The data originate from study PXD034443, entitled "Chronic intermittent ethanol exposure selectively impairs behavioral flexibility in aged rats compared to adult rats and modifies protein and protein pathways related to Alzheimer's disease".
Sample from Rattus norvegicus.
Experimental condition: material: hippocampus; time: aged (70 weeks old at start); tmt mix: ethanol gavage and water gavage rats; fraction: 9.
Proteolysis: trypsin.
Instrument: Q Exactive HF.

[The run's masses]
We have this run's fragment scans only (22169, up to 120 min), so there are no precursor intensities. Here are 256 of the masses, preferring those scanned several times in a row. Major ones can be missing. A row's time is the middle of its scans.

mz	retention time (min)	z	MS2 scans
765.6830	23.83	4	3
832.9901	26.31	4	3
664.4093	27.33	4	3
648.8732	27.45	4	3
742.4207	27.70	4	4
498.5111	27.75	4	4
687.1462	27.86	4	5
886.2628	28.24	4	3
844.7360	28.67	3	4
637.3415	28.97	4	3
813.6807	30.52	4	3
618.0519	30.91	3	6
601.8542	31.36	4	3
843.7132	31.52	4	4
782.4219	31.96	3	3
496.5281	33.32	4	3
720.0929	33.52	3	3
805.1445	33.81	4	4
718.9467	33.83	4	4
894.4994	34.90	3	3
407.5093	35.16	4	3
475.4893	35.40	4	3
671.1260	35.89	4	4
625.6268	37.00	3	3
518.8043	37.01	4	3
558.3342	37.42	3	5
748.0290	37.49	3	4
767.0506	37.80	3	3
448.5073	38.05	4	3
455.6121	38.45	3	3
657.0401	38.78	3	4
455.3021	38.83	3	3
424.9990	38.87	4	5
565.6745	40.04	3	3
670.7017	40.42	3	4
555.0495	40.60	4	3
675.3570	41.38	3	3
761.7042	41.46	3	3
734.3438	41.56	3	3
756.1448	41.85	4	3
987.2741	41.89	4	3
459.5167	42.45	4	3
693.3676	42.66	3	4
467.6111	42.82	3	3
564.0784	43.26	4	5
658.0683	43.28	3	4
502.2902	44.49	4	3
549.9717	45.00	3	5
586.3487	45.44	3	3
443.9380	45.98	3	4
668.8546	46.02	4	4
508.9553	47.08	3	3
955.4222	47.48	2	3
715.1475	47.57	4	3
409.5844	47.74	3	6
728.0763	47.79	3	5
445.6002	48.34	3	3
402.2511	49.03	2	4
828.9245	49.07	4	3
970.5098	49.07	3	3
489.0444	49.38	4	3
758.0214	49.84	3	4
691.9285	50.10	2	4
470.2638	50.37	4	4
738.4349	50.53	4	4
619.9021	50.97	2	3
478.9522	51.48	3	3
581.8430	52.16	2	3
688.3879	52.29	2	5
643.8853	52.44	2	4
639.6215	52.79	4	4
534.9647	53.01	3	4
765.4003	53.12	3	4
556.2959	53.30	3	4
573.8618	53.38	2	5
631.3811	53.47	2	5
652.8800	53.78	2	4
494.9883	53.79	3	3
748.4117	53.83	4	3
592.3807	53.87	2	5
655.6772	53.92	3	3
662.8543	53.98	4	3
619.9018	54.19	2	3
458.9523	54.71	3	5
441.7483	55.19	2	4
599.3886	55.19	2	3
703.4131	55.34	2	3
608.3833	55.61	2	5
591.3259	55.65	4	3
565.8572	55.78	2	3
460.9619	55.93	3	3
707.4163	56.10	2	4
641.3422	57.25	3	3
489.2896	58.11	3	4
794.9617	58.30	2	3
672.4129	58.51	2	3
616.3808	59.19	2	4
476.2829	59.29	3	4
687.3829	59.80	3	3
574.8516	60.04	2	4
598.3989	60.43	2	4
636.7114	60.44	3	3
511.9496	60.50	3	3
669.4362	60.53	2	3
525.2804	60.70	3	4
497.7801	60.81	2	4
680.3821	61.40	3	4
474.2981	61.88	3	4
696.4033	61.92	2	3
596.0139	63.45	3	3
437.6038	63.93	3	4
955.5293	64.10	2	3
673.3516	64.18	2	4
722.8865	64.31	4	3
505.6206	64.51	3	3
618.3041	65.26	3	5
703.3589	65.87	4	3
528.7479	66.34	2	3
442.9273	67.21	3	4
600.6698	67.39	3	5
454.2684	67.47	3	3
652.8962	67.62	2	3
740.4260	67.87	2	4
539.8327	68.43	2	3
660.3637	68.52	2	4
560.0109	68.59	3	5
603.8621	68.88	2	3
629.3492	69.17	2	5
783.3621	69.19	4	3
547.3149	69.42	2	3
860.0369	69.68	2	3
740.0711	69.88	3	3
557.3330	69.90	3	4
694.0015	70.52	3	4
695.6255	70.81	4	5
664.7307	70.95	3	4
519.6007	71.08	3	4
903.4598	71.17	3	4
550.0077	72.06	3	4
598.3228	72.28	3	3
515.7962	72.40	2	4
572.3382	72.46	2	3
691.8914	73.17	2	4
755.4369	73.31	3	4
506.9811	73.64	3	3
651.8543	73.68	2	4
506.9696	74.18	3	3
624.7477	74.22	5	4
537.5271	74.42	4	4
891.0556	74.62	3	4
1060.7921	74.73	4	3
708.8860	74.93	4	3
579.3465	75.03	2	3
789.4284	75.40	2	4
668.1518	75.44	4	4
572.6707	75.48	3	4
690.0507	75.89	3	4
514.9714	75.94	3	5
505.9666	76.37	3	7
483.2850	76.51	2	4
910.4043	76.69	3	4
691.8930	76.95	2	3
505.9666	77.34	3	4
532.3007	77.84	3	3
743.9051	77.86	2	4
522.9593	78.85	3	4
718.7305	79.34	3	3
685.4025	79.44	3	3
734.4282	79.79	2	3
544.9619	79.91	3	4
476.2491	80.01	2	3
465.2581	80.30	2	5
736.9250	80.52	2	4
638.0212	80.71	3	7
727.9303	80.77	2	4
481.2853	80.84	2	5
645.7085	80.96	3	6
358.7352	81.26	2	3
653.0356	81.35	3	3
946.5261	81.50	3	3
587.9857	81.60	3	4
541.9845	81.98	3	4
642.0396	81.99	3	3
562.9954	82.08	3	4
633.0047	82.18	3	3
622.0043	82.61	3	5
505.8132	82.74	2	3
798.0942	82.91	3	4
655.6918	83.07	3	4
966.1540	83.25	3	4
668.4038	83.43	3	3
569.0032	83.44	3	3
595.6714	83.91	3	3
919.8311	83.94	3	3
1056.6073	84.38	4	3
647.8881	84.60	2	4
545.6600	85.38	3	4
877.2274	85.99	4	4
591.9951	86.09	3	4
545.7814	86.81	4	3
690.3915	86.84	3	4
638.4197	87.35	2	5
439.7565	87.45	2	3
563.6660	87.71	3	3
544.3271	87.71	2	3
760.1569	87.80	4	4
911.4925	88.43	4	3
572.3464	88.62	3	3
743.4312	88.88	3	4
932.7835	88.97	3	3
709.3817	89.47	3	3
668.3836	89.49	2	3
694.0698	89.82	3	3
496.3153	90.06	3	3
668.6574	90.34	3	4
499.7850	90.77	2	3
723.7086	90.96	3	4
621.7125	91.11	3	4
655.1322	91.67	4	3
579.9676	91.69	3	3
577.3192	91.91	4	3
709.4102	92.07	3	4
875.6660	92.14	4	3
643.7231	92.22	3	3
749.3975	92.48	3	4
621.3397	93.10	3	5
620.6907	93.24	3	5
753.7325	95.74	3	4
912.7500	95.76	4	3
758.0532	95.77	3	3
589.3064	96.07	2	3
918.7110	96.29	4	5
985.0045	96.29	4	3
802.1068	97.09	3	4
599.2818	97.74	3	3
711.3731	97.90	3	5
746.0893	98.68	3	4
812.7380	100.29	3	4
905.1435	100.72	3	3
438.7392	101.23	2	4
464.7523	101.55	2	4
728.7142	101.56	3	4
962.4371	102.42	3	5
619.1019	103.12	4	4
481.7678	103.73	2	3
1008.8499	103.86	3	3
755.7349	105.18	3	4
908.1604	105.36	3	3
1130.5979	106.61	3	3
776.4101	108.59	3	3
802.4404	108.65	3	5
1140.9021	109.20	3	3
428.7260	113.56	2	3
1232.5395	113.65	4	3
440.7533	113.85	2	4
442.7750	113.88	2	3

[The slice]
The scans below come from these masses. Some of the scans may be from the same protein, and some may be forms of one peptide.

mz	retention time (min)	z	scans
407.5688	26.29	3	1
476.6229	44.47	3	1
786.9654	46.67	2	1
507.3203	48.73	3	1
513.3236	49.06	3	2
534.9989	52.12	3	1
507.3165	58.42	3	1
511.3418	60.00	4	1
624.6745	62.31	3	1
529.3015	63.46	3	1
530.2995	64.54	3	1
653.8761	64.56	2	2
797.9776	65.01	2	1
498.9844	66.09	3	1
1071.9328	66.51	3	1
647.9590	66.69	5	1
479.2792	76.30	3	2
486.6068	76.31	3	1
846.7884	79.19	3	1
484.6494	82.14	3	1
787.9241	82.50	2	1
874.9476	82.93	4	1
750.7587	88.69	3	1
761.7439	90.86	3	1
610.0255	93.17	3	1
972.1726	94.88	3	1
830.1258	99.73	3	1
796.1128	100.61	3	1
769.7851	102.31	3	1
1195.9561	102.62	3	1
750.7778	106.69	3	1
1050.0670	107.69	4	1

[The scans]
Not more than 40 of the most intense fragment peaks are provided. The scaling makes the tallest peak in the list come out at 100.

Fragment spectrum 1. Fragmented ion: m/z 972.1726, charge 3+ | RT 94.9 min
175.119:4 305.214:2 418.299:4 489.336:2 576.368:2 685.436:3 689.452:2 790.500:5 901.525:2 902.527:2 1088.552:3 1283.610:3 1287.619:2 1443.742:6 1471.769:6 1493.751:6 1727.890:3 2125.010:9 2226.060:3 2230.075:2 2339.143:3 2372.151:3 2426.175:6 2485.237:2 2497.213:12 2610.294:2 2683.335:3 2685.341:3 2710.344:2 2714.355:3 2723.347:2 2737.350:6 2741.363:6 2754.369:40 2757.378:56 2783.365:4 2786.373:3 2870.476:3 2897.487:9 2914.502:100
Possible peptides:
#1 (tmtpro)-LASLTPGFSGADVANVC(cam)NEAALIAAR and a sodium ion in place of a proton (+21.982 Da), position not fixed by the fragments 40%
#2 something else 60%
From: AFG3 like matrix AAA peptidase subunit 2 (Afg3l2, F1LN92), if the peptide is right
Labelled peaks:
175.119,y_1
685.436,y_7
1088.552,y_10
1471.769,y_14
2125.010,y_21
2226.060,y_22
2339.143,y_23
2426.175,y_24
2497.213,y_25
418.299,b_1
489.336,b_2
576.368,b_3
689.452,b_4
790.500,b_5
1443.742,b_12
1727.890,b_15
2230.075,b_19
2372.151,b_21
2485.237,b_22
2723.347,b_25-NH3
2914.502,parent
305.214,cleaved tag

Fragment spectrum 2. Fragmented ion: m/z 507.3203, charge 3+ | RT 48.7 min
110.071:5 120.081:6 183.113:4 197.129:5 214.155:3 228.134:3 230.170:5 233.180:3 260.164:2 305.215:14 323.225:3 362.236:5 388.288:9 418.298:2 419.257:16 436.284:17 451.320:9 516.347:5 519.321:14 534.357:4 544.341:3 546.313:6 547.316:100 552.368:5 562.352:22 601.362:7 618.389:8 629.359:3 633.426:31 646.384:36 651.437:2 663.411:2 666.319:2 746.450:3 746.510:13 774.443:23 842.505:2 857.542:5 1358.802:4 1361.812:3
Possible peptides: no confident match

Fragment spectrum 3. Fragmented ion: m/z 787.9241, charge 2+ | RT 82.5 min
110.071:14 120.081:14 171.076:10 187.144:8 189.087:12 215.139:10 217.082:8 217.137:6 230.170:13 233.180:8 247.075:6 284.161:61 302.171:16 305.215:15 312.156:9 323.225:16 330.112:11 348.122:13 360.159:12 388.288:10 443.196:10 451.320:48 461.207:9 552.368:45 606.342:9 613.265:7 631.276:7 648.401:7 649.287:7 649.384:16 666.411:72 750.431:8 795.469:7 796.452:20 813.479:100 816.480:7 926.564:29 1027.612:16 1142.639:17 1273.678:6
Possible peptides:
#1 STLMDTLFNTK(tmtpro) 99%
From: Septin-11 (Septin11, B3GNI6)
Labelled peaks:
451.320,y_1
552.368,y_2
666.411,y_3
813.479,y_4
926.564,y_5
1027.612,y_6
1142.639,y_7
1273.678,y_8
189.087,b_2
302.171,b_3
649.287,b_6
648.401,y_3-H2O
649.384,y_3-NH3
795.469,y_4-H2O
796.452,y_4-NH3
171.076,b_2-H2O
284.161,b_3-H2O
631.276,b_6-H2O
187.144,internal TL-CO
215.139,internal TL
217.082,internal DT
247.075,internal MD
330.112,internal MDT-H2O
348.122,internal MDT
360.159,internal LMD
461.207,internal TLMD
120.081,Imm-F
305.215,cleaved tag

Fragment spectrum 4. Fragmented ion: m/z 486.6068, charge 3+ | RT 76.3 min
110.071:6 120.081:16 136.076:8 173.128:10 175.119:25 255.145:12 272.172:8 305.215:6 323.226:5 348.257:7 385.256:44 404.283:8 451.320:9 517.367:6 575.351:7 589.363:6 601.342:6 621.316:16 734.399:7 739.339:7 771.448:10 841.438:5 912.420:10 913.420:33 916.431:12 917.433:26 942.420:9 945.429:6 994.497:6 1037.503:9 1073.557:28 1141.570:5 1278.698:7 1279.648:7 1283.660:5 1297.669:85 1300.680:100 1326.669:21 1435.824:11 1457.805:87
Possible peptides:
#1 (tmtpro)-VGQISFDLPR + a sodium ion in place of a proton (+21.982 Da) (site open) 90%
From: AFG3 like matrix AAA peptidase subunit 2 (Afg3l2, F1LN92)
Labelled peaks:
175.119,y_1
272.172,y_2
385.256,y_3
404.283,b_1
589.363,b_3
1073.557,b_7
255.145,y_2-NH3
739.339,y_6-NH3
1037.503,y_9-NH3
1457.805,parent
120.081,Imm-F
305.215,cleaved tag

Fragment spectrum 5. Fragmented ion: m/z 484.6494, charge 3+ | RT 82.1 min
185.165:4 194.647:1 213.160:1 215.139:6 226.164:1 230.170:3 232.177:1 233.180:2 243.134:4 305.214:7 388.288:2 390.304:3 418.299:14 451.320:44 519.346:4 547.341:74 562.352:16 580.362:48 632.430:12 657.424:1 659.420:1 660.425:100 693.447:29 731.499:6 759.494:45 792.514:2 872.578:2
Possible peptides:
#1 (tmtpro)-LELVLEK(tmtpro) 99%
From: Ras and Rab interactor 1 (Rin1, P97680)
Labelled peaks:
451.320,y_1
226.164,y_1²⁺
580.362,y_2
693.447,y_3
792.514,y_4
418.299,b_1
547.341,b_2
660.425,b_3
759.494,b_4
872.578,b_5
562.352,y_2-H2O
390.304,a_1
519.346,a_2
632.430,a_3
731.499,a_4
185.165,internal LV-CO
213.160,internal LV
215.139,internal EL-CO
243.134,internal EL
305.214,cleaved tag

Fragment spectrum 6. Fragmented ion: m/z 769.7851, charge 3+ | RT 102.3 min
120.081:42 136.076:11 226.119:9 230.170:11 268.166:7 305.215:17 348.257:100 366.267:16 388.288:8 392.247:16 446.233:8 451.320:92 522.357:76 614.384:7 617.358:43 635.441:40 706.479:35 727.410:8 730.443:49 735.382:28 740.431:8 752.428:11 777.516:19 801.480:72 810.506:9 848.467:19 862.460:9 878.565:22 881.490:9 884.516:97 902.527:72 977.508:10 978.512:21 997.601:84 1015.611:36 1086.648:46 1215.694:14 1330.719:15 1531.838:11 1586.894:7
Possible peptides:
#1 (tmtpro)-SPQLATLAEDVTAALAK(tmtpro) 99%
From: Microtubule-associated protein 2 (Map2, P15146)
Labelled peaks:
451.320,y_1
522.357,y_2
635.441,y_3
706.479,y_4
777.516,y_5
878.565,y_6
392.247,b_1
617.358,b_3
730.443,b_4
801.480,b_5
902.527,b_6
1015.611,b_7
1086.648,b_8
1215.694,b_9
1330.719,b_10
884.516,b_6-H2O
997.601,b_7-H2O
226.119,internal PQ
305.215,cleaved tag

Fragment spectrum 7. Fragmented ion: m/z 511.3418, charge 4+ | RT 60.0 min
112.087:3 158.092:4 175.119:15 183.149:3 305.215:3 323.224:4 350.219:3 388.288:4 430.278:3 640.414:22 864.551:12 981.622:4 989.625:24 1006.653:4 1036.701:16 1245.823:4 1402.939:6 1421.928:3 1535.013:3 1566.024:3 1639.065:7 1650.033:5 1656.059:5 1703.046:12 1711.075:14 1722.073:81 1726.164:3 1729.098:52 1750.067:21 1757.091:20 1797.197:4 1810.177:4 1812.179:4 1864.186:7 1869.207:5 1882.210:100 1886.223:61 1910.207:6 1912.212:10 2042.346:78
Possible peptides:
#1 (tmtpro)-SVLK(tmtpro)PLRPILAAR 99%
From: Ras and Rab interactor 1 (Rin1, P97680)
Labelled peaks:
175.119,y_1
430.278,y_4
640.414,y_6
1006.653,y_9
1036.701,b_4
1402.939,b_7
1726.164,b_10
1797.197,b_11
158.092,y_1-NH3
989.625,y_9-NH3
1421.928,y_10-NH3
1535.013,y_11-NH3
2042.346,parent
112.087,Imm-R-NH3
305.215,cleaved tag

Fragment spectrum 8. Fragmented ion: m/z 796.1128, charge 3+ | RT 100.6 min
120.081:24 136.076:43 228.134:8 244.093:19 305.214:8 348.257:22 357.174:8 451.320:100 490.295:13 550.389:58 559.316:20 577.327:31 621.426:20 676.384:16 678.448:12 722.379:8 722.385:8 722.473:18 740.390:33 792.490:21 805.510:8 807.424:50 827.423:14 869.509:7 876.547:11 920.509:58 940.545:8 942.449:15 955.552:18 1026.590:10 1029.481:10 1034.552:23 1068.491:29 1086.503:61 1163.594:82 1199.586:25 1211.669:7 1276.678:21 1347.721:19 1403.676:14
Possible peptides:
#1 (tmtpro)-LEEMINELAVAM(ox)TAVK(tmtpro) 99%
From: Transmembrane emp24 domain-containing protein 2 (Tmed2, Q63524)
Labelled peaks:
451.320,y_1
550.389,y_2
621.426,y_3
722.473,y_4
869.509,y_5
940.545,y_6
676.384,b_3
807.424,b_4
920.509,b_5
1034.552,b_6
1163.594,b_7
1276.678,b_8
1347.721,b_9
805.510,y_5-CH4SO
876.547,y_6-CH4SO
228.134,internal IN
244.093,internal NE
357.174,internal INE
305.214,cleaved tag

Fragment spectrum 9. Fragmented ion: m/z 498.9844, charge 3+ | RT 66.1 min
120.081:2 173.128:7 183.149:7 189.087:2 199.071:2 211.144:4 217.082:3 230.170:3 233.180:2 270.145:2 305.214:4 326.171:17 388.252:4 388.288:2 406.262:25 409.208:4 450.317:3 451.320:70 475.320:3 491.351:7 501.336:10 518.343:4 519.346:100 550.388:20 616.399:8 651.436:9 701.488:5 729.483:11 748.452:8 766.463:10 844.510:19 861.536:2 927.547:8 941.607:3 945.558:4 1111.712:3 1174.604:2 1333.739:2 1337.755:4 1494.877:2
Possible peptides:
#1 (tmtpro)-TLPLDTVK(tmtpro) 99%
From: Microtubule-associated protein 2 (Map2, P15146)
Labelled peaks:
451.320,y_1
550.388,y_2
651.436,y_3
766.463,y_4
406.262,b_1
519.346,b_2
616.399,b_3
729.483,b_4
844.510,b_5
945.558,b_6
748.452,y_4-H2O
861.536,y_5-H2O
501.336,b_2-H2O
927.547,b_6-H2O
491.351,a_2
701.488,a_4
183.149,internal LP-CO
189.087,internal DT-CO
199.071,internal DT-H2O
211.144,internal LP
217.082,internal DT
326.171,internal PLD
305.214,cleaved tag

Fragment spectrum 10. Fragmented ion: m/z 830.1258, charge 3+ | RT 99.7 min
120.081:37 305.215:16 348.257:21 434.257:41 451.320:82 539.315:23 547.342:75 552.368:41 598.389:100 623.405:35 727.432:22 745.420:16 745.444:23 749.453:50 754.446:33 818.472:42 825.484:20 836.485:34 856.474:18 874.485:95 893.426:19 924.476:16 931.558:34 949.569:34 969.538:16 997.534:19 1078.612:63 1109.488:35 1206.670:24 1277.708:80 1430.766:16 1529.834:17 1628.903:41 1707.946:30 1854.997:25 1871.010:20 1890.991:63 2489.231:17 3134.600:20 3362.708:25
Possible peptides:
#1 (tmtpro)-SFPISLEQAVTDAAMATK(tmtpro) 99%
From: Microtubule-associated protein 2 (Map2, P15146)
Labelled peaks:
451.320,y_1
552.368,y_2
623.405,y_3
754.446,y_4
825.484,y_5
539.315,b_2
749.453,b_4
836.485,b_5
949.569,b_6
1078.612,b_7
1206.670,b_8
1277.708,b_9
818.472,b_5-H2O
931.558,b_6-H2O
120.081,Imm-F
305.215,cleaved tag

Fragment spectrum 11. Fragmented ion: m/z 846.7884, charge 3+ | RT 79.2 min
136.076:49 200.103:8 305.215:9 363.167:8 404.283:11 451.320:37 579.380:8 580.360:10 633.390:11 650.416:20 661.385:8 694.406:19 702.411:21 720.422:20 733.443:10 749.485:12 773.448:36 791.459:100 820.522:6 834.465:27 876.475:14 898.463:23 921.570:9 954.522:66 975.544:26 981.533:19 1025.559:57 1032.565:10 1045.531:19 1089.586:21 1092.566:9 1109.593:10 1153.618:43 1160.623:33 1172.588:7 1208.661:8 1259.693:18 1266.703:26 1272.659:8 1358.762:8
Possible peptides:
#1 (tmtpro)-VTQSAYAQIVQFGM(ox)NEK(tmtpro) 99%
From: AFG3 like matrix AAA peptidase subunit 2 (Afg3l2, F1LN92)
Labelled peaks:
451.320,y_1
580.360,y_2
694.406,y_3
898.463,y_5
1045.531,y_6
1272.659,y_8
404.283,b_1
633.390,b_3
720.422,b_4
791.459,b_5
954.522,b_6
1025.559,b_7
1153.618,b_8
1266.703,b_9
834.465,y_5-CH4SO
981.533,y_6-CH4SO
1109.593,y_7-CH4SO
1208.661,y_8-CH4SO
702.411,b_4-H2O
773.448,b_5-H2O
200.103,internal AQ
363.167,internal YAQ
136.076,Imm-Y
305.215,cleaved tag

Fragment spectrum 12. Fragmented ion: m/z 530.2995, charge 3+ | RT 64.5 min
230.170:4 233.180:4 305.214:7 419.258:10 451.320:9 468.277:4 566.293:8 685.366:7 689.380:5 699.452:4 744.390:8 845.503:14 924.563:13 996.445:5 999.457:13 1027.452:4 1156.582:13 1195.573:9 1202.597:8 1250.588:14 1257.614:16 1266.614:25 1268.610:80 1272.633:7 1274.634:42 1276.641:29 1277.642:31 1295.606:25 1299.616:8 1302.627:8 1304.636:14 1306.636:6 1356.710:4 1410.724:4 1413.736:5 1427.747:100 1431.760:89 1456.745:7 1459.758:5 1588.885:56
Possible peptides: unidentified

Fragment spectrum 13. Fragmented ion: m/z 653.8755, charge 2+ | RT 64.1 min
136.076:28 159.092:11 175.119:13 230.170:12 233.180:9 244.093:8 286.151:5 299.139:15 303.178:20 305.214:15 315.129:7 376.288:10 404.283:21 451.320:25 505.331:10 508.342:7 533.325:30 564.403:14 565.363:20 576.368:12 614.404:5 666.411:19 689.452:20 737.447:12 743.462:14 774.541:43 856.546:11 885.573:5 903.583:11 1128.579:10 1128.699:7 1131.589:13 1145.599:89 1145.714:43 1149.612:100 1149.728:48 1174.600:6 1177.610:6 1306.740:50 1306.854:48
Possible peptides:
#1 (tmtpro)-SLALWEQR 90%
From: Ras and Rab interactor 1 (Rin1, P97680)
Labelled peaks:
175.119,y_1
303.178,y_2
505.331,b_2
576.368,b_3
689.452,b_4
286.151,y_2-NH3
1306.740,parent
159.092,Imm-W
305.214,cleaved tag

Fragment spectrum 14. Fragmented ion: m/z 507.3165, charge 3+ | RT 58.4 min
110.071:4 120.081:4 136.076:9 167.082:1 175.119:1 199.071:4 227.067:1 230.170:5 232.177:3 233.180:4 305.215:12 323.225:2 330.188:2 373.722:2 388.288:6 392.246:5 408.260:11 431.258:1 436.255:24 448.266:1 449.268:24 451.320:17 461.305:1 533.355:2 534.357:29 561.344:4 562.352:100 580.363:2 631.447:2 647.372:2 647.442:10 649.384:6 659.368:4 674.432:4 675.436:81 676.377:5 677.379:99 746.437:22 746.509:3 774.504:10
Possible peptides:
#1 (tmtpro)-SGILVPS(-h2o)EK(tmtpro) 90%
From: Microtubule-associated protein 2 (Map2, P15146)
Labelled peaks:
451.320,y_1
580.363,y_2
649.384,y_3
746.437,y_4
373.722,y_4²⁺
392.246,b_1
449.268,b_2
562.352,b_3
675.436,b_4
774.504,b_5
431.258,b_2-H2O
534.357,a_3
647.442,a_4
746.509,a_5
167.082,internal PS(-h2o)
199.071,internal S(-h2o)E
305.215,cleaved tag

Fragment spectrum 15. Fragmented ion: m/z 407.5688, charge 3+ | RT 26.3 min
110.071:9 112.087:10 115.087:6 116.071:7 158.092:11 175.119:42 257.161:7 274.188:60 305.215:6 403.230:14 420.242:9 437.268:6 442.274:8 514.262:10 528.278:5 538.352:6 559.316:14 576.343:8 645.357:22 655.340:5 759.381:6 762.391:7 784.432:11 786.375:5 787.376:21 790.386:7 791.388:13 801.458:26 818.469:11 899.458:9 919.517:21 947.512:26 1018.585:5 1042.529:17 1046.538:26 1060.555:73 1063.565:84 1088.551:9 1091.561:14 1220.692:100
Possible peptides:
#1 (tmtpro)-DRLEEVR 99%
From: Apolipoprotein E (Apoe, P02650)
Labelled peaks:
175.119,y_1
274.188,y_2
403.230,y_3
645.357,y_5
801.458,y_6
420.242,b_1
576.343,b_2
818.469,b_4
947.512,b_5
158.092,y_1-NH3
257.161,y_2-NH3
514.262,y_4-H2O
784.432,y_6-NH3
559.316,b_2-NH3
919.517,a_5
1220.692,parent
528.278,internal RLEE
112.087,Imm-R-NH3
305.215,cleaved tag

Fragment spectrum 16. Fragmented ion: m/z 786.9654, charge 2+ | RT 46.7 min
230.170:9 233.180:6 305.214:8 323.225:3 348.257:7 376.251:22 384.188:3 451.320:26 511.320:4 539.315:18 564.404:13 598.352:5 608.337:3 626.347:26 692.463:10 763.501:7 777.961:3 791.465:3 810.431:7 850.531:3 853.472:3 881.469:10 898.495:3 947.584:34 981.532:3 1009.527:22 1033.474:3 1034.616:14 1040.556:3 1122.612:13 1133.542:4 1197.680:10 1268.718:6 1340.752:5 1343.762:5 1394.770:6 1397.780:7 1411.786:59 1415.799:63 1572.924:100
Possible peptides:
#1 (tmtpro)-AYSPSAQIK(tmtpro) 99%
From: Ras and Rab interactor 1 (Rin1, P97680)
Labelled peaks:
451.320,y_1
564.404,y_2
692.463,y_3
763.501,y_4
850.531,y_5
947.584,y_6
1034.616,y_7
1197.680,y_8
376.251,b_1
539.315,b_2
626.347,b_3
810.431,b_5
881.469,b_6
1009.527,b_7
1122.612,b_8
608.337,b_3-H2O
348.257,a_1
511.320,a_2
598.352,a_3
853.472,a_6
981.532,a_7
777.961,parent-H2O²⁺
1572.924,parent
384.188,internal PSAQ
305.214,cleaved tag

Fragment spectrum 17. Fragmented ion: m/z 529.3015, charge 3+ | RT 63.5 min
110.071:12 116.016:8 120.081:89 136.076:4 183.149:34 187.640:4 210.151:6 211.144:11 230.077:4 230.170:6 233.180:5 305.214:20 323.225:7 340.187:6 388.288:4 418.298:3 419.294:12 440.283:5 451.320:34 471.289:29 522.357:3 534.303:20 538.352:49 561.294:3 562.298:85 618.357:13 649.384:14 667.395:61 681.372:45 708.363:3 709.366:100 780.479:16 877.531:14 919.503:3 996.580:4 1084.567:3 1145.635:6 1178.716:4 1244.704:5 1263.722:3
Possible peptides:
#1 (tmtpro)-PC(cam)FPIESK(tmtpro) 99%
From: Microtubule-associated protein 2 (Map2, P15146)
Labelled peaks:
451.320,y_1
538.352,y_2
667.395,y_3
780.479,y_4
877.531,y_5
562.298,b_2
709.366,b_3
919.503,b_5
649.384,y_3-H2O
534.303,a_2
681.372,a_3
183.149,internal PI-CO
211.144,internal PI
340.187,internal PIE
120.081,Imm-F
305.214,cleaved tag

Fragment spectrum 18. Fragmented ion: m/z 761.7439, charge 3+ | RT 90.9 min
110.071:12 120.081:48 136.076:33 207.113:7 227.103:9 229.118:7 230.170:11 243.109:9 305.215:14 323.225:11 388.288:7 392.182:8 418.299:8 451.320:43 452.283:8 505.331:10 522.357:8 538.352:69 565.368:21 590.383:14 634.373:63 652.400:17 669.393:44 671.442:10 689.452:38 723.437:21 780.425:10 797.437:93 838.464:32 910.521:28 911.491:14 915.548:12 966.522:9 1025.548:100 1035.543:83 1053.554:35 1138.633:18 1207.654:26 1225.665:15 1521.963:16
Possible peptides:
#1 (tmtpro)-SLEYLDLSFNQMSK(tmtpro) 99%
From: Lumican (Lum, P51886)
Labelled peaks:
451.320,y_1
538.352,y_2
669.393,y_3
911.491,y_5
505.331,b_2
634.373,b_3
797.437,b_4
910.521,b_5
1025.548,b_6
1138.633,b_7
1225.665,b_8
780.425,y_4-NH3
1207.654,b_8-H2O
229.118,internal LD
243.109,internal NQ
392.182,internal YLD
120.081,Imm-F
136.076,Imm-Y
305.215,cleaved tag

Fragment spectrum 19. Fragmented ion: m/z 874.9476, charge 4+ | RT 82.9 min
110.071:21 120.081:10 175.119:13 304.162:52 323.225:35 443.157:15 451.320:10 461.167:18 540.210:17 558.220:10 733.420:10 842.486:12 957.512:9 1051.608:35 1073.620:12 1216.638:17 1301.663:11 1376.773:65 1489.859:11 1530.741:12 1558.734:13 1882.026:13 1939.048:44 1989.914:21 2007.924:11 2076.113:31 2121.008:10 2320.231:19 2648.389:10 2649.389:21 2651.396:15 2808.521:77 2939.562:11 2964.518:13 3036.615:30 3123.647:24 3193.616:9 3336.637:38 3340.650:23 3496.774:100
Possible peptides:
#1 (tmtpro)-Q(-nh3)FDSPMPSPFHGGSFTLPLDTVK(tmtpro)DER 35%
#2 something else 65%
From: Microtubule-associated protein 2 (Map2, P15146), if the peptide is right
Labelled peaks:
175.119,y_1
304.162,y_2
1051.608,y_6
1376.773,y_9
1489.859,y_10
1882.026,y_14
1939.048,y_15
2076.113,y_16
2320.231,y_18
1558.734,b_11
2007.924,b_16
2121.008,b_17
3193.616,b_24
1989.914,b_16-H2O
1530.741,a_11
3496.774,parent
110.071,Imm-H
120.081,Imm-F

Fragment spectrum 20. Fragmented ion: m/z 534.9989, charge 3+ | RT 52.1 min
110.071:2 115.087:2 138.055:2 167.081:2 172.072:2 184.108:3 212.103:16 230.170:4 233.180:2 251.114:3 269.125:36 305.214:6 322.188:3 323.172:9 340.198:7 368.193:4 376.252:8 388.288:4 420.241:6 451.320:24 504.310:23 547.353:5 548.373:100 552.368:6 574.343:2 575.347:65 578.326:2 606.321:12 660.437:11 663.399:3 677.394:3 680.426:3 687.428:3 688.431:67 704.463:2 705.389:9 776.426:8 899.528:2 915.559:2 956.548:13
Possible peptides:
#1 (tmtpro)-AQALPNGVPK(tmtpro) 99%
From: (E3-independent) E2 ubiquitin-conjugating enzyme (Ube2o, A0A8I6A0W6)
Labelled peaks:
451.320,y_1
548.373,y_2
704.463,y_4
915.559,y_6
376.252,b_1
504.310,b_2
575.347,b_3
688.431,b_4
899.528,b_6
956.548,b_7
547.353,a_3
660.437,a_4
172.072,internal NG
184.108,internal PN-CO
212.103,internal PN
269.125,internal PNG
368.193,internal PNGV
305.214,cleaved tag

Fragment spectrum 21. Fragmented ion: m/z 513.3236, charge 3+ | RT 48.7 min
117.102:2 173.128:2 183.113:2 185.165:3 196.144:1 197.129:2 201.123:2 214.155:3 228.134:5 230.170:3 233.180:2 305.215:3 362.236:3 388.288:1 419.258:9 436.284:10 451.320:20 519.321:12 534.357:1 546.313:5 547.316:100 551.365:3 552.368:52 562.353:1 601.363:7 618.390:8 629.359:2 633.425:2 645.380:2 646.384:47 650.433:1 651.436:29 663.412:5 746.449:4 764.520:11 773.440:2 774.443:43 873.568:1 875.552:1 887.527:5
Possible peptides:
#1 (tmtpro)-GGQVQIVTK(tmtpro) 99%
From: a variant or close relative of Microtubule-associated protein 2 (Map2, P15146)
Labelled peaks:
451.320,y_1
552.368,y_2
651.436,y_3
764.520,y_4
362.236,b_1
419.258,b_2
547.316,b_3
646.384,b_4
774.443,b_5
887.527,b_6
534.357,y_2-H2O
633.425,y_3-H2O
875.552,y_5-NH3
629.359,b_4-NH3
519.321,a_3
618.390,a_4
746.449,a_5
173.128,internal VT-CO
183.113,internal VT-H2O
201.123,internal VT
228.134,internal QV
305.215,cleaved tag

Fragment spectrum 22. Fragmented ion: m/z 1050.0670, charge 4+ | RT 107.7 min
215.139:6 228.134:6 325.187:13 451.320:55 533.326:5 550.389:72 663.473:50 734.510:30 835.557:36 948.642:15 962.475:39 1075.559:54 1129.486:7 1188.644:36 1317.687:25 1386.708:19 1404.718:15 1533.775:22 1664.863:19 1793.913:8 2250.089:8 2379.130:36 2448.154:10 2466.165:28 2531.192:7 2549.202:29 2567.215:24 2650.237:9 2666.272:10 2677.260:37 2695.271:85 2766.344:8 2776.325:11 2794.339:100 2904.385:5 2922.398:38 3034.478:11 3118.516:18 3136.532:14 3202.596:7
Possible peptides:
#1 (tmtpro)-IDNADELLESFLEGFHDESTQVQLTLLTAIVK(tmtpro) 99%
From: AP-2 complex subunit beta (Ap2b1, P62944)
Labelled peaks:
451.320,y_1
550.389,y_2
663.473,y_3
734.510,y_4
835.557,y_5
948.642,y_6
533.326,b_2
962.475,b_6
1075.559,b_7
1188.644,b_8
1317.687,b_9
1404.718,b_10
1664.863,b_12
1793.913,b_13
2250.089,b_17
2379.130,b_18
2466.165,b_19
2567.215,b_20
2695.271,b_21
2794.339,b_22
2922.398,b_23
3136.532,b_25
1386.708,b_10-H2O
1533.775,b_11-H2O
2448.154,b_19-H2O
2549.202,b_20-H2O
2677.260,b_21-H2O
2776.325,b_22-H2O
2904.385,b_23-H2O
3118.516,b_25-H2O
2766.344,a_22
215.139,internal LT
228.134,internal QV

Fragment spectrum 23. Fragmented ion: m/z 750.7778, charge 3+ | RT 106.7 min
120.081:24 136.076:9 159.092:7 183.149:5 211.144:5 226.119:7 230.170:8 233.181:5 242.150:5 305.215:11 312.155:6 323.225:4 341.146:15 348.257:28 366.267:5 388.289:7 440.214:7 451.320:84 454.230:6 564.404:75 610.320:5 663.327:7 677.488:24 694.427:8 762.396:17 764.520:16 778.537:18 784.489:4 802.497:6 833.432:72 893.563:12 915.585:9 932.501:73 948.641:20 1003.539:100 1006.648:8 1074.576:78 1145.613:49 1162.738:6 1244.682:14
Possible peptides:
#1 (tmtpro)-QDDVAVAAAVLESLLK(tmtpro) 99%
From: Protein RFT1 homolog (Rft1, D4A6W4)
Labelled peaks:
451.320,y_1
564.404,y_2
677.488,y_3
764.520,y_4
893.563,y_5
1006.648,y_6
663.327,b_3
762.396,b_4
833.432,b_5
932.501,b_6
1003.539,b_7
1074.576,b_8
1145.613,b_9
1244.682,b_10
242.150,internal AVA
305.215,cleaved tag

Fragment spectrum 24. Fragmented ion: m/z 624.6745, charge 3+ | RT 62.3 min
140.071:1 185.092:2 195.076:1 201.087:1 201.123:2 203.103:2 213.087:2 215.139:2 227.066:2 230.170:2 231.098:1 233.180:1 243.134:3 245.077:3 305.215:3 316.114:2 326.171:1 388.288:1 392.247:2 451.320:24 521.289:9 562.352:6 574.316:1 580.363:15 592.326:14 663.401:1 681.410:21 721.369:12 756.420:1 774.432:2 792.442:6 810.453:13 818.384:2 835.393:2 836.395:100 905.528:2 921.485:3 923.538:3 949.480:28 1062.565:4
Possible peptides:
#1 (tmtpro)-SEAEDILETEK(tmtpro) 99%
From: Plasminogen receptor (KT) (Plgrkt, D4ACN8)
Labelled peaks:
451.320,y_1
580.363,y_2
681.410,y_3
810.453,y_4
923.538,y_5
392.247,b_1
521.289,b_2
592.326,b_3
721.369,b_4
836.395,b_5
949.480,b_6
1062.565,b_7
562.352,y_2-H2O
663.401,y_3-H2O
792.442,y_4-H2O
905.528,y_5-H2O
574.316,b_3-H2O
818.384,b_5-H2O
921.485,a_6
201.087,internal EA
203.103,internal ET-CO
213.087,internal ET-H2O
215.139,internal LE-CO
227.066,internal ED-H2O
231.098,internal ET
243.134,internal LE
245.077,internal ED
316.114,internal AED
305.215,cleaved tag

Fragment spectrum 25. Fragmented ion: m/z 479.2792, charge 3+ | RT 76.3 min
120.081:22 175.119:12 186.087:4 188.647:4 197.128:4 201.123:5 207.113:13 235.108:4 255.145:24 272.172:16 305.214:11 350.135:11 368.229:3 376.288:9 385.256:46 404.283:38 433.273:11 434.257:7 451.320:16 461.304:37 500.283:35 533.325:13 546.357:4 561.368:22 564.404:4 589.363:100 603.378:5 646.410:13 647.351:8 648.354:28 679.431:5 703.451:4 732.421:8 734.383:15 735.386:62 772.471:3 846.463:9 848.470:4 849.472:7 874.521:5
Against scan 4, this peptide measures about 21.98 Da lighter. The peaks in common include scan 4's b_1, b_3, y_1, y_2 and y_3.
Possible peptides:
#1 (tmtpro)-VGQISFDLPR 99%
From: AFG3 like matrix AAA peptidase subunit 2 (Afg3l2, F1LN92)
Labelled peaks:
175.119,y_1
272.172,y_2
385.256,y_3
500.283,y_4
647.351,y_5
734.383,y_6
404.283,b_1
461.304,b_2
589.363,b_3
255.145,y_2-NH3
368.229,y_3-NH3
376.288,a_1
561.368,a_3
186.087,internal GQ
201.123,internal IS
207.113,internal SF-CO
235.108,internal SF
350.135,internal SFD
120.081,Imm-F
305.214,cleaved tag

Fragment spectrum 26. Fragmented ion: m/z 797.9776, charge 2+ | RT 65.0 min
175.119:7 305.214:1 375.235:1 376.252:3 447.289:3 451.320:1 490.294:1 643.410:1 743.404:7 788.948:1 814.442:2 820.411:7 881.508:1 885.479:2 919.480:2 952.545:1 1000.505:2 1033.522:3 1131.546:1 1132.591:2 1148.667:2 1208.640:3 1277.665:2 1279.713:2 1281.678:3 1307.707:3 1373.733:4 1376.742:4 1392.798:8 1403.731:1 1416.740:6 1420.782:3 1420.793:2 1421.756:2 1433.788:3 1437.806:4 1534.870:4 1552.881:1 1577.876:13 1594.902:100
Possible peptides:
#1 (tmtpro)-AAPVAGLMEK(tmtpro) 80%
#2 something else 20%
From: (E3-independent) E2 ubiquitin-conjugating enzyme (Ube2o, A0A8I6A0W6), if the peptide is right
Labelled peaks:
451.320,y_1
881.508,y_5
952.545,y_6
1148.667,y_8
376.252,b_1
447.289,b_2
643.410,b_4
305.214,cleaved tag

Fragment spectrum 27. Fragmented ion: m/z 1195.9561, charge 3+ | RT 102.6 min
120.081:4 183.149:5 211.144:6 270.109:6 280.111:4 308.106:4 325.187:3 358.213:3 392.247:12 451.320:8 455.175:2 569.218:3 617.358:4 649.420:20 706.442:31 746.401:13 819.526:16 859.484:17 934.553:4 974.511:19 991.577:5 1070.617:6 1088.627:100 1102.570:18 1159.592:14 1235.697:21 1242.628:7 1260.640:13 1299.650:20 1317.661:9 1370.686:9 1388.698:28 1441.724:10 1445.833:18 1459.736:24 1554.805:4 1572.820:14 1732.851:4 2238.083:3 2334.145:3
Possible peptides:
#1 (tmtpro)-SPQELDQGTGAALC(cam)FFNPLFPGDLGPTK(tmtpro) 99%
From: Ras and Rab interactor 1 (Rin1, P97680)
Labelled peaks:
451.320,y_1
649.420,y_3
706.442,y_4
819.526,y_5
934.553,y_6
991.577,y_7
1088.627,y_8
1235.697,y_9
1445.833,y_11
392.247,b_1
617.358,b_3
746.401,b_4
859.484,b_5
974.511,b_6
1102.570,b_7
1159.592,b_8
1260.640,b_9
1317.661,b_10
1388.698,b_11
1459.736,b_12
1572.820,b_13
1732.851,b_14
2238.083,b_18
1070.617,y_8-H2O
1299.650,b_10-H2O
1370.686,b_11-H2O
1441.724,b_12-H2O
1554.805,b_13-H2O
2334.145,b_19-NH3
183.149,internal PL-CO
211.144,internal PL
270.109,internal PGD
280.111,internal C(cam)F-CO
308.106,internal C(cam)F
325.187,internal NPL
358.213,internal PLF
455.175,internal C(cam)FF
569.218,internal C(cam)FFN
120.081,Imm-F

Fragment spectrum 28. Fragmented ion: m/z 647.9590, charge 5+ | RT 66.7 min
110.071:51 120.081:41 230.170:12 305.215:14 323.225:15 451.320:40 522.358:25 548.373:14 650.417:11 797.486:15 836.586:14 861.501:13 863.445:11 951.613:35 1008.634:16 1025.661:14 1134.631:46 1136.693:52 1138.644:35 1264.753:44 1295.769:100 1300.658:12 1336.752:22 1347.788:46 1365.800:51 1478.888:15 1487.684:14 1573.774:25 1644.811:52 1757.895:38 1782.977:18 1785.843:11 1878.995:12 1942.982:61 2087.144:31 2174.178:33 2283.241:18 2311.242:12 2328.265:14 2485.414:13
Possible peptides:
#1 (tmtpro)-K(tmtpro)VDGQQTIIAC(cam)IESHQFQAK(tmtpro) with a sodium ion in place of a proton (+21.982 Da) (unlocalised) 90%
From: F-actin-capping protein subunit alpha-2 (Capza2, Q3T1K5)
Labelled peaks:
451.320,y_1
522.358,y_2
650.417,y_3
797.486,y_4
1300.658,y_8
1573.774,y_10
1644.811,y_11
1757.895,y_12
836.586,b_2
951.613,b_3
1008.634,b_4
1136.693,b_5
1264.753,b_6
1365.800,b_7
1478.888,b_8
2087.144,b_13
2174.178,b_14
2311.242,b_15
1347.788,b_7-H2O
2283.241,a_15
110.071,Imm-H
120.081,Imm-F
305.215,cleaved tag

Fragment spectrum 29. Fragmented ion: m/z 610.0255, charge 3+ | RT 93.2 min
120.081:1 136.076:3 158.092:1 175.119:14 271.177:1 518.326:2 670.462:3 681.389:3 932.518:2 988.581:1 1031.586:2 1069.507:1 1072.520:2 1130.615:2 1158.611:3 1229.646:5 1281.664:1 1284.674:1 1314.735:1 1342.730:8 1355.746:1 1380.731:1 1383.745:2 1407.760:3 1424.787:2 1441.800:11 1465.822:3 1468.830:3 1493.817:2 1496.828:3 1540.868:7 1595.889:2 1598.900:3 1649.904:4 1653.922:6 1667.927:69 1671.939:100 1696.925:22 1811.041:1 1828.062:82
Possible peptides:
#1 (tmtpro)-VNYVVQEAIVVIR with a sodium ion in place of a proton (+21.982 Da) (unlocalised) 90%
From: AP-2 complex subunit beta (Ap2b1, P62944)
Labelled peaks:
175.119,y_1
670.462,y_6
1424.787,y_12
518.326,b_2
681.389,b_3
1158.611,b_7
1229.646,b_8
1342.730,b_9
1441.800,b_10
1540.868,b_11
158.092,y_1-NH3
271.177,y_2-NH3
932.518,y_8-NH3
1031.586,y_9-NH3
1407.760,y_12-NH3
1130.615,a_7
1314.735,a_9
1828.062,parent
136.076,Imm-Y

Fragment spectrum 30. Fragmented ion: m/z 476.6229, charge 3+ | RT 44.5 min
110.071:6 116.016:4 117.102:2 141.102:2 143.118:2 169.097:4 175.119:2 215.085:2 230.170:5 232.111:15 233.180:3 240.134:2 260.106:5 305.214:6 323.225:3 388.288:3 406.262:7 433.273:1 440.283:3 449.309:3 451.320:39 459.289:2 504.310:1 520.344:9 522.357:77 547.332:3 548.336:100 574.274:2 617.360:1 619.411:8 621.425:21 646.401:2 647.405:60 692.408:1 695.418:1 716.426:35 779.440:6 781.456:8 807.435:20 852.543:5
Possible peptides:
#1 (tmtpro)-TAAVC(cam)VAK(tmtpro) 99%
From: AP-2 complex subunit beta (Ap2b1, P62944) (or a close relative)
Labelled peaks:
451.320,y_1
522.357,y_2
621.425,y_3
781.456,y_4
406.262,b_1
548.336,b_3
647.405,b_4
807.435,b_5
459.289,b_2-H2O
449.309,a_2
520.344,a_3
619.411,a_4
779.440,a_5
232.111,internal VC(cam)-CO
260.106,internal VC(cam)
305.214,cleaved tag

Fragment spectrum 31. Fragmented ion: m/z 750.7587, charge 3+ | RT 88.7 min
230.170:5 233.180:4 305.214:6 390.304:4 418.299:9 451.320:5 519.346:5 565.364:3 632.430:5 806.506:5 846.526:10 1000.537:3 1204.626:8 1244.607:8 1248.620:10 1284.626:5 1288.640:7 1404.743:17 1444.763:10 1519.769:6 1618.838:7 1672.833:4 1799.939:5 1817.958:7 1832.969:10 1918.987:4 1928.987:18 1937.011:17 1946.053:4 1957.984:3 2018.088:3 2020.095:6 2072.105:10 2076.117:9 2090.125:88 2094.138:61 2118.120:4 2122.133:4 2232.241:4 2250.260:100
Possible peptides:
#1 (tmtpro)-LTIVDTVGFGDQINK(tmtpro) with a sodium ion in place of a proton (+21.982 Da); the site is not settled 90%
From: Septin-11 (Septin11, B3GNI6)
Labelled peaks:
451.320,y_1
565.364,y_2
806.506,y_4
1000.537,y_6
1204.626,y_8
1404.743,y_10
1519.769,y_11
1618.838,y_12
1832.969,y_14
418.299,b_1
519.346,b_2
632.430,b_3
846.526,b_5
1444.763,b_11
1799.939,b_14
390.304,a_1
2250.260,parent
305.214,cleaved tag

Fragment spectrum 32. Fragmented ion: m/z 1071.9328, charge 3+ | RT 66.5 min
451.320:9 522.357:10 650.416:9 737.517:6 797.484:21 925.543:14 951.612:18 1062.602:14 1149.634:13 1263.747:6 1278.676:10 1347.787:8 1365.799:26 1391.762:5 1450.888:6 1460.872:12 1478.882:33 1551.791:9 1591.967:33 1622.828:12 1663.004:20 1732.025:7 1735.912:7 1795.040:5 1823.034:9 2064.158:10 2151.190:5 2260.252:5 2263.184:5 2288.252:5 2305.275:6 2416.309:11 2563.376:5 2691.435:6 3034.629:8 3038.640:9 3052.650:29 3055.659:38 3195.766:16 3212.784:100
Against scan 28, the neutral mass is about 21.98 Da lighter. The peaks in common include that scan's b_3, b_7, b_8, y_1, y_2, y_3 and y_4. Shifted by that mass: that scan's y_8 to 1278.676, y_10 to 1551.791, y_11 to 1622.828, y_12 to 1735.912.
Possible peptides:
#1 (tmtpro)-K(tmtpro)VDGQQTIIAC(cam)IESHQFQAK(tmtpro) 99%
From: F-actin-capping protein subunit alpha-2 (Capza2, Q3T1K5)
Labelled peaks:
451.320,y_1
522.357,y_2
650.416,y_3
797.484,y_4
925.543,y_5
1062.602,y_6
1149.634,y_7
1278.676,y_8
1391.762,y_9
1551.791,y_10
1622.828,y_11
1735.912,y_12
2263.184,y_17
737.517,b_1
951.612,b_3
1365.799,b_7
1478.882,b_8
1591.967,b_9
1663.004,b_10
1823.034,b_11
1347.787,b_7-H2O
1460.872,b_8-H2O
1450.888,a_8
1795.040,a_11

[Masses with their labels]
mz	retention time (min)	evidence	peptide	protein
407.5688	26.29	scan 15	(tmtpro)-DRLEEVR	Apoe
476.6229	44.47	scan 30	(tmtpro)-TAAVC(cam)VAK(tmtpro)	Ap2b1 (or a close relative)
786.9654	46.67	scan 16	(tmtpro)-AYSPSAQIK(tmtpro)	Rin1
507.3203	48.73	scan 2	unlabelled	-
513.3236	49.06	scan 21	(tmtpro)-GGQVQIVTK(tmtpro)	a variant or close relative of Map2
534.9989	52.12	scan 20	(tmtpro)-AQALPNGVPK(tmtpro)	Ube2o
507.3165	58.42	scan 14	(tmtpro)-SGILVPS(-h2o)EK(tmtpro)	Map2
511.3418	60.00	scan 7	(tmtpro)-SVLK(tmtpro)PLRPILAAR	Rin1
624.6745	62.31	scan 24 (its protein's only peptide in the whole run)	(tmtpro)-SEAEDILETEK(tmtpro)	Plgrkt (rests on one peptide)
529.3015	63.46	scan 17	(tmtpro)-PC(cam)FPIESK(tmtpro)	Map2
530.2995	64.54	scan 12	unlabelled	-
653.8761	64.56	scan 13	(tmtpro)-SLALWEQR	Rin1
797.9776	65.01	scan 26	(tmtpro)-AAPVAGLMEK(tmtpro) (uncertain)	Ube2o, if the peptide is right
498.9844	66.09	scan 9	(tmtpro)-TLPLDTVK(tmtpro)	Map2
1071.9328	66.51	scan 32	(tmtpro)-K(tmtpro)VDGQQTIIAC(cam)IESHQFQAK(tmtpro)	Capza2
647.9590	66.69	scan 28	(tmtpro)-K(tmtpro)VDGQQTIIAC(cam)IESHQFQAK(tmtpro), carrying a sodium ion in place of a proton (+21.982 Da) at an undetermined site	Capza2
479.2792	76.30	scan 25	(tmtpro)-VGQISFDLPR	Afg3l2
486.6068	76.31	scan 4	(tmtpro)-VGQISFDLPR, carrying a sodium ion in place of a proton (+21.982 Da) at an undetermined site	Afg3l2
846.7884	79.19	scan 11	(tmtpro)-VTQSAYAQIVQFGM(ox)NEK(tmtpro)	Afg3l2
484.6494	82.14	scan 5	(tmtpro)-LELVLEK(tmtpro)	Rin1
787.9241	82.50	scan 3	STLMDTLFNTK(tmtpro)	Septin11
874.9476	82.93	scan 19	(tmtpro)-Q(-nh3)FDSPMPSPFHGGSFTLPLDTVK(tmtpro)DER (only a guess)	Map2, if the peptide is right
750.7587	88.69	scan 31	(tmtpro)-LTIVDTVGFGDQINK(tmtpro) with a sodium ion in place of a proton (+21.982 Da); the site is not settled	Septin11
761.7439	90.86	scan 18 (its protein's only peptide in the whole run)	(tmtpro)-SLEYLDLSFNQMSK(tmtpro)	Lum (rests on one peptide)
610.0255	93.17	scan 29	(tmtpro)-VNYVVQEAIVVIR + a sodium ion in place of a proton (+21.982 Da) (site open)	Ap2b1
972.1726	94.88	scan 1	(tmtpro)-LASLTPGFSGADVANVC(cam)NEAALIAAR, carrying a sodium ion in place of a proton (+21.982 Da) at an undetermined site (only a guess)	Afg3l2, if the peptide is right
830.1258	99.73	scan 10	(tmtpro)-SFPISLEQAVTDAAMATK(tmtpro)	Map2
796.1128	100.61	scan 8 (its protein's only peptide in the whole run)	(tmtpro)-LEEMINELAVAM(ox)TAVK(tmtpro)	Tmed2 (rests on one peptide)
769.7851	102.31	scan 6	(tmtpro)-SPQLATLAEDVTAALAK(tmtpro)	Map2
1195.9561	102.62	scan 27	(tmtpro)-SPQELDQGTGAALC(cam)FFNPLFPGDLGPTK(tmtpro)	Rin1
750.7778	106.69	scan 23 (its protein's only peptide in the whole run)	(tmtpro)-QDDVAVAAAVLESLLK(tmtpro)	Rft1 (rests on one peptide)
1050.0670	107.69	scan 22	(tmtpro)-IDNADELLESFLEGFHDESTQVQLTLLTAIVK(tmtpro)	Ap2b1

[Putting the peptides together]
- Scans 3 and 31: 2 peptides of Septin-11 (Septin11, B3GNI6). These scans cover residues 55-65 and 96-110 of its 431 residues.
- Scans 4, 11 and 25: 2 peptides of AFG3 like matrix AAA peptidase subunit 2 (Afg3l2, F1LN92). These scans cover residues 652-678 of its 802 residues. Scan 1 may belong here too.
- Scans 5, 7, 13, 16 and 27: 5 peptides of Ras and Rab interactor 1 (Rin1, P97680). These scans cover residues 209-236, 428-434, 439-451, 505-513 and 609-616 of its 774 residues.
- Scans 6, 9, 10, 14, 17 and 21: 6 peptides of Microtubule-associated protein 2 (Map2, P15146) or of its close relatives. Scan 19 may belong here too.
- Scans 22, 29 and 30: 3 peptides of AP-2 complex subunit beta (Ap2b1, P62944). These scans cover residues 140-147, 403-415 and 459-490 of its 937 residues. 1 of the peptides could also come from a close relative.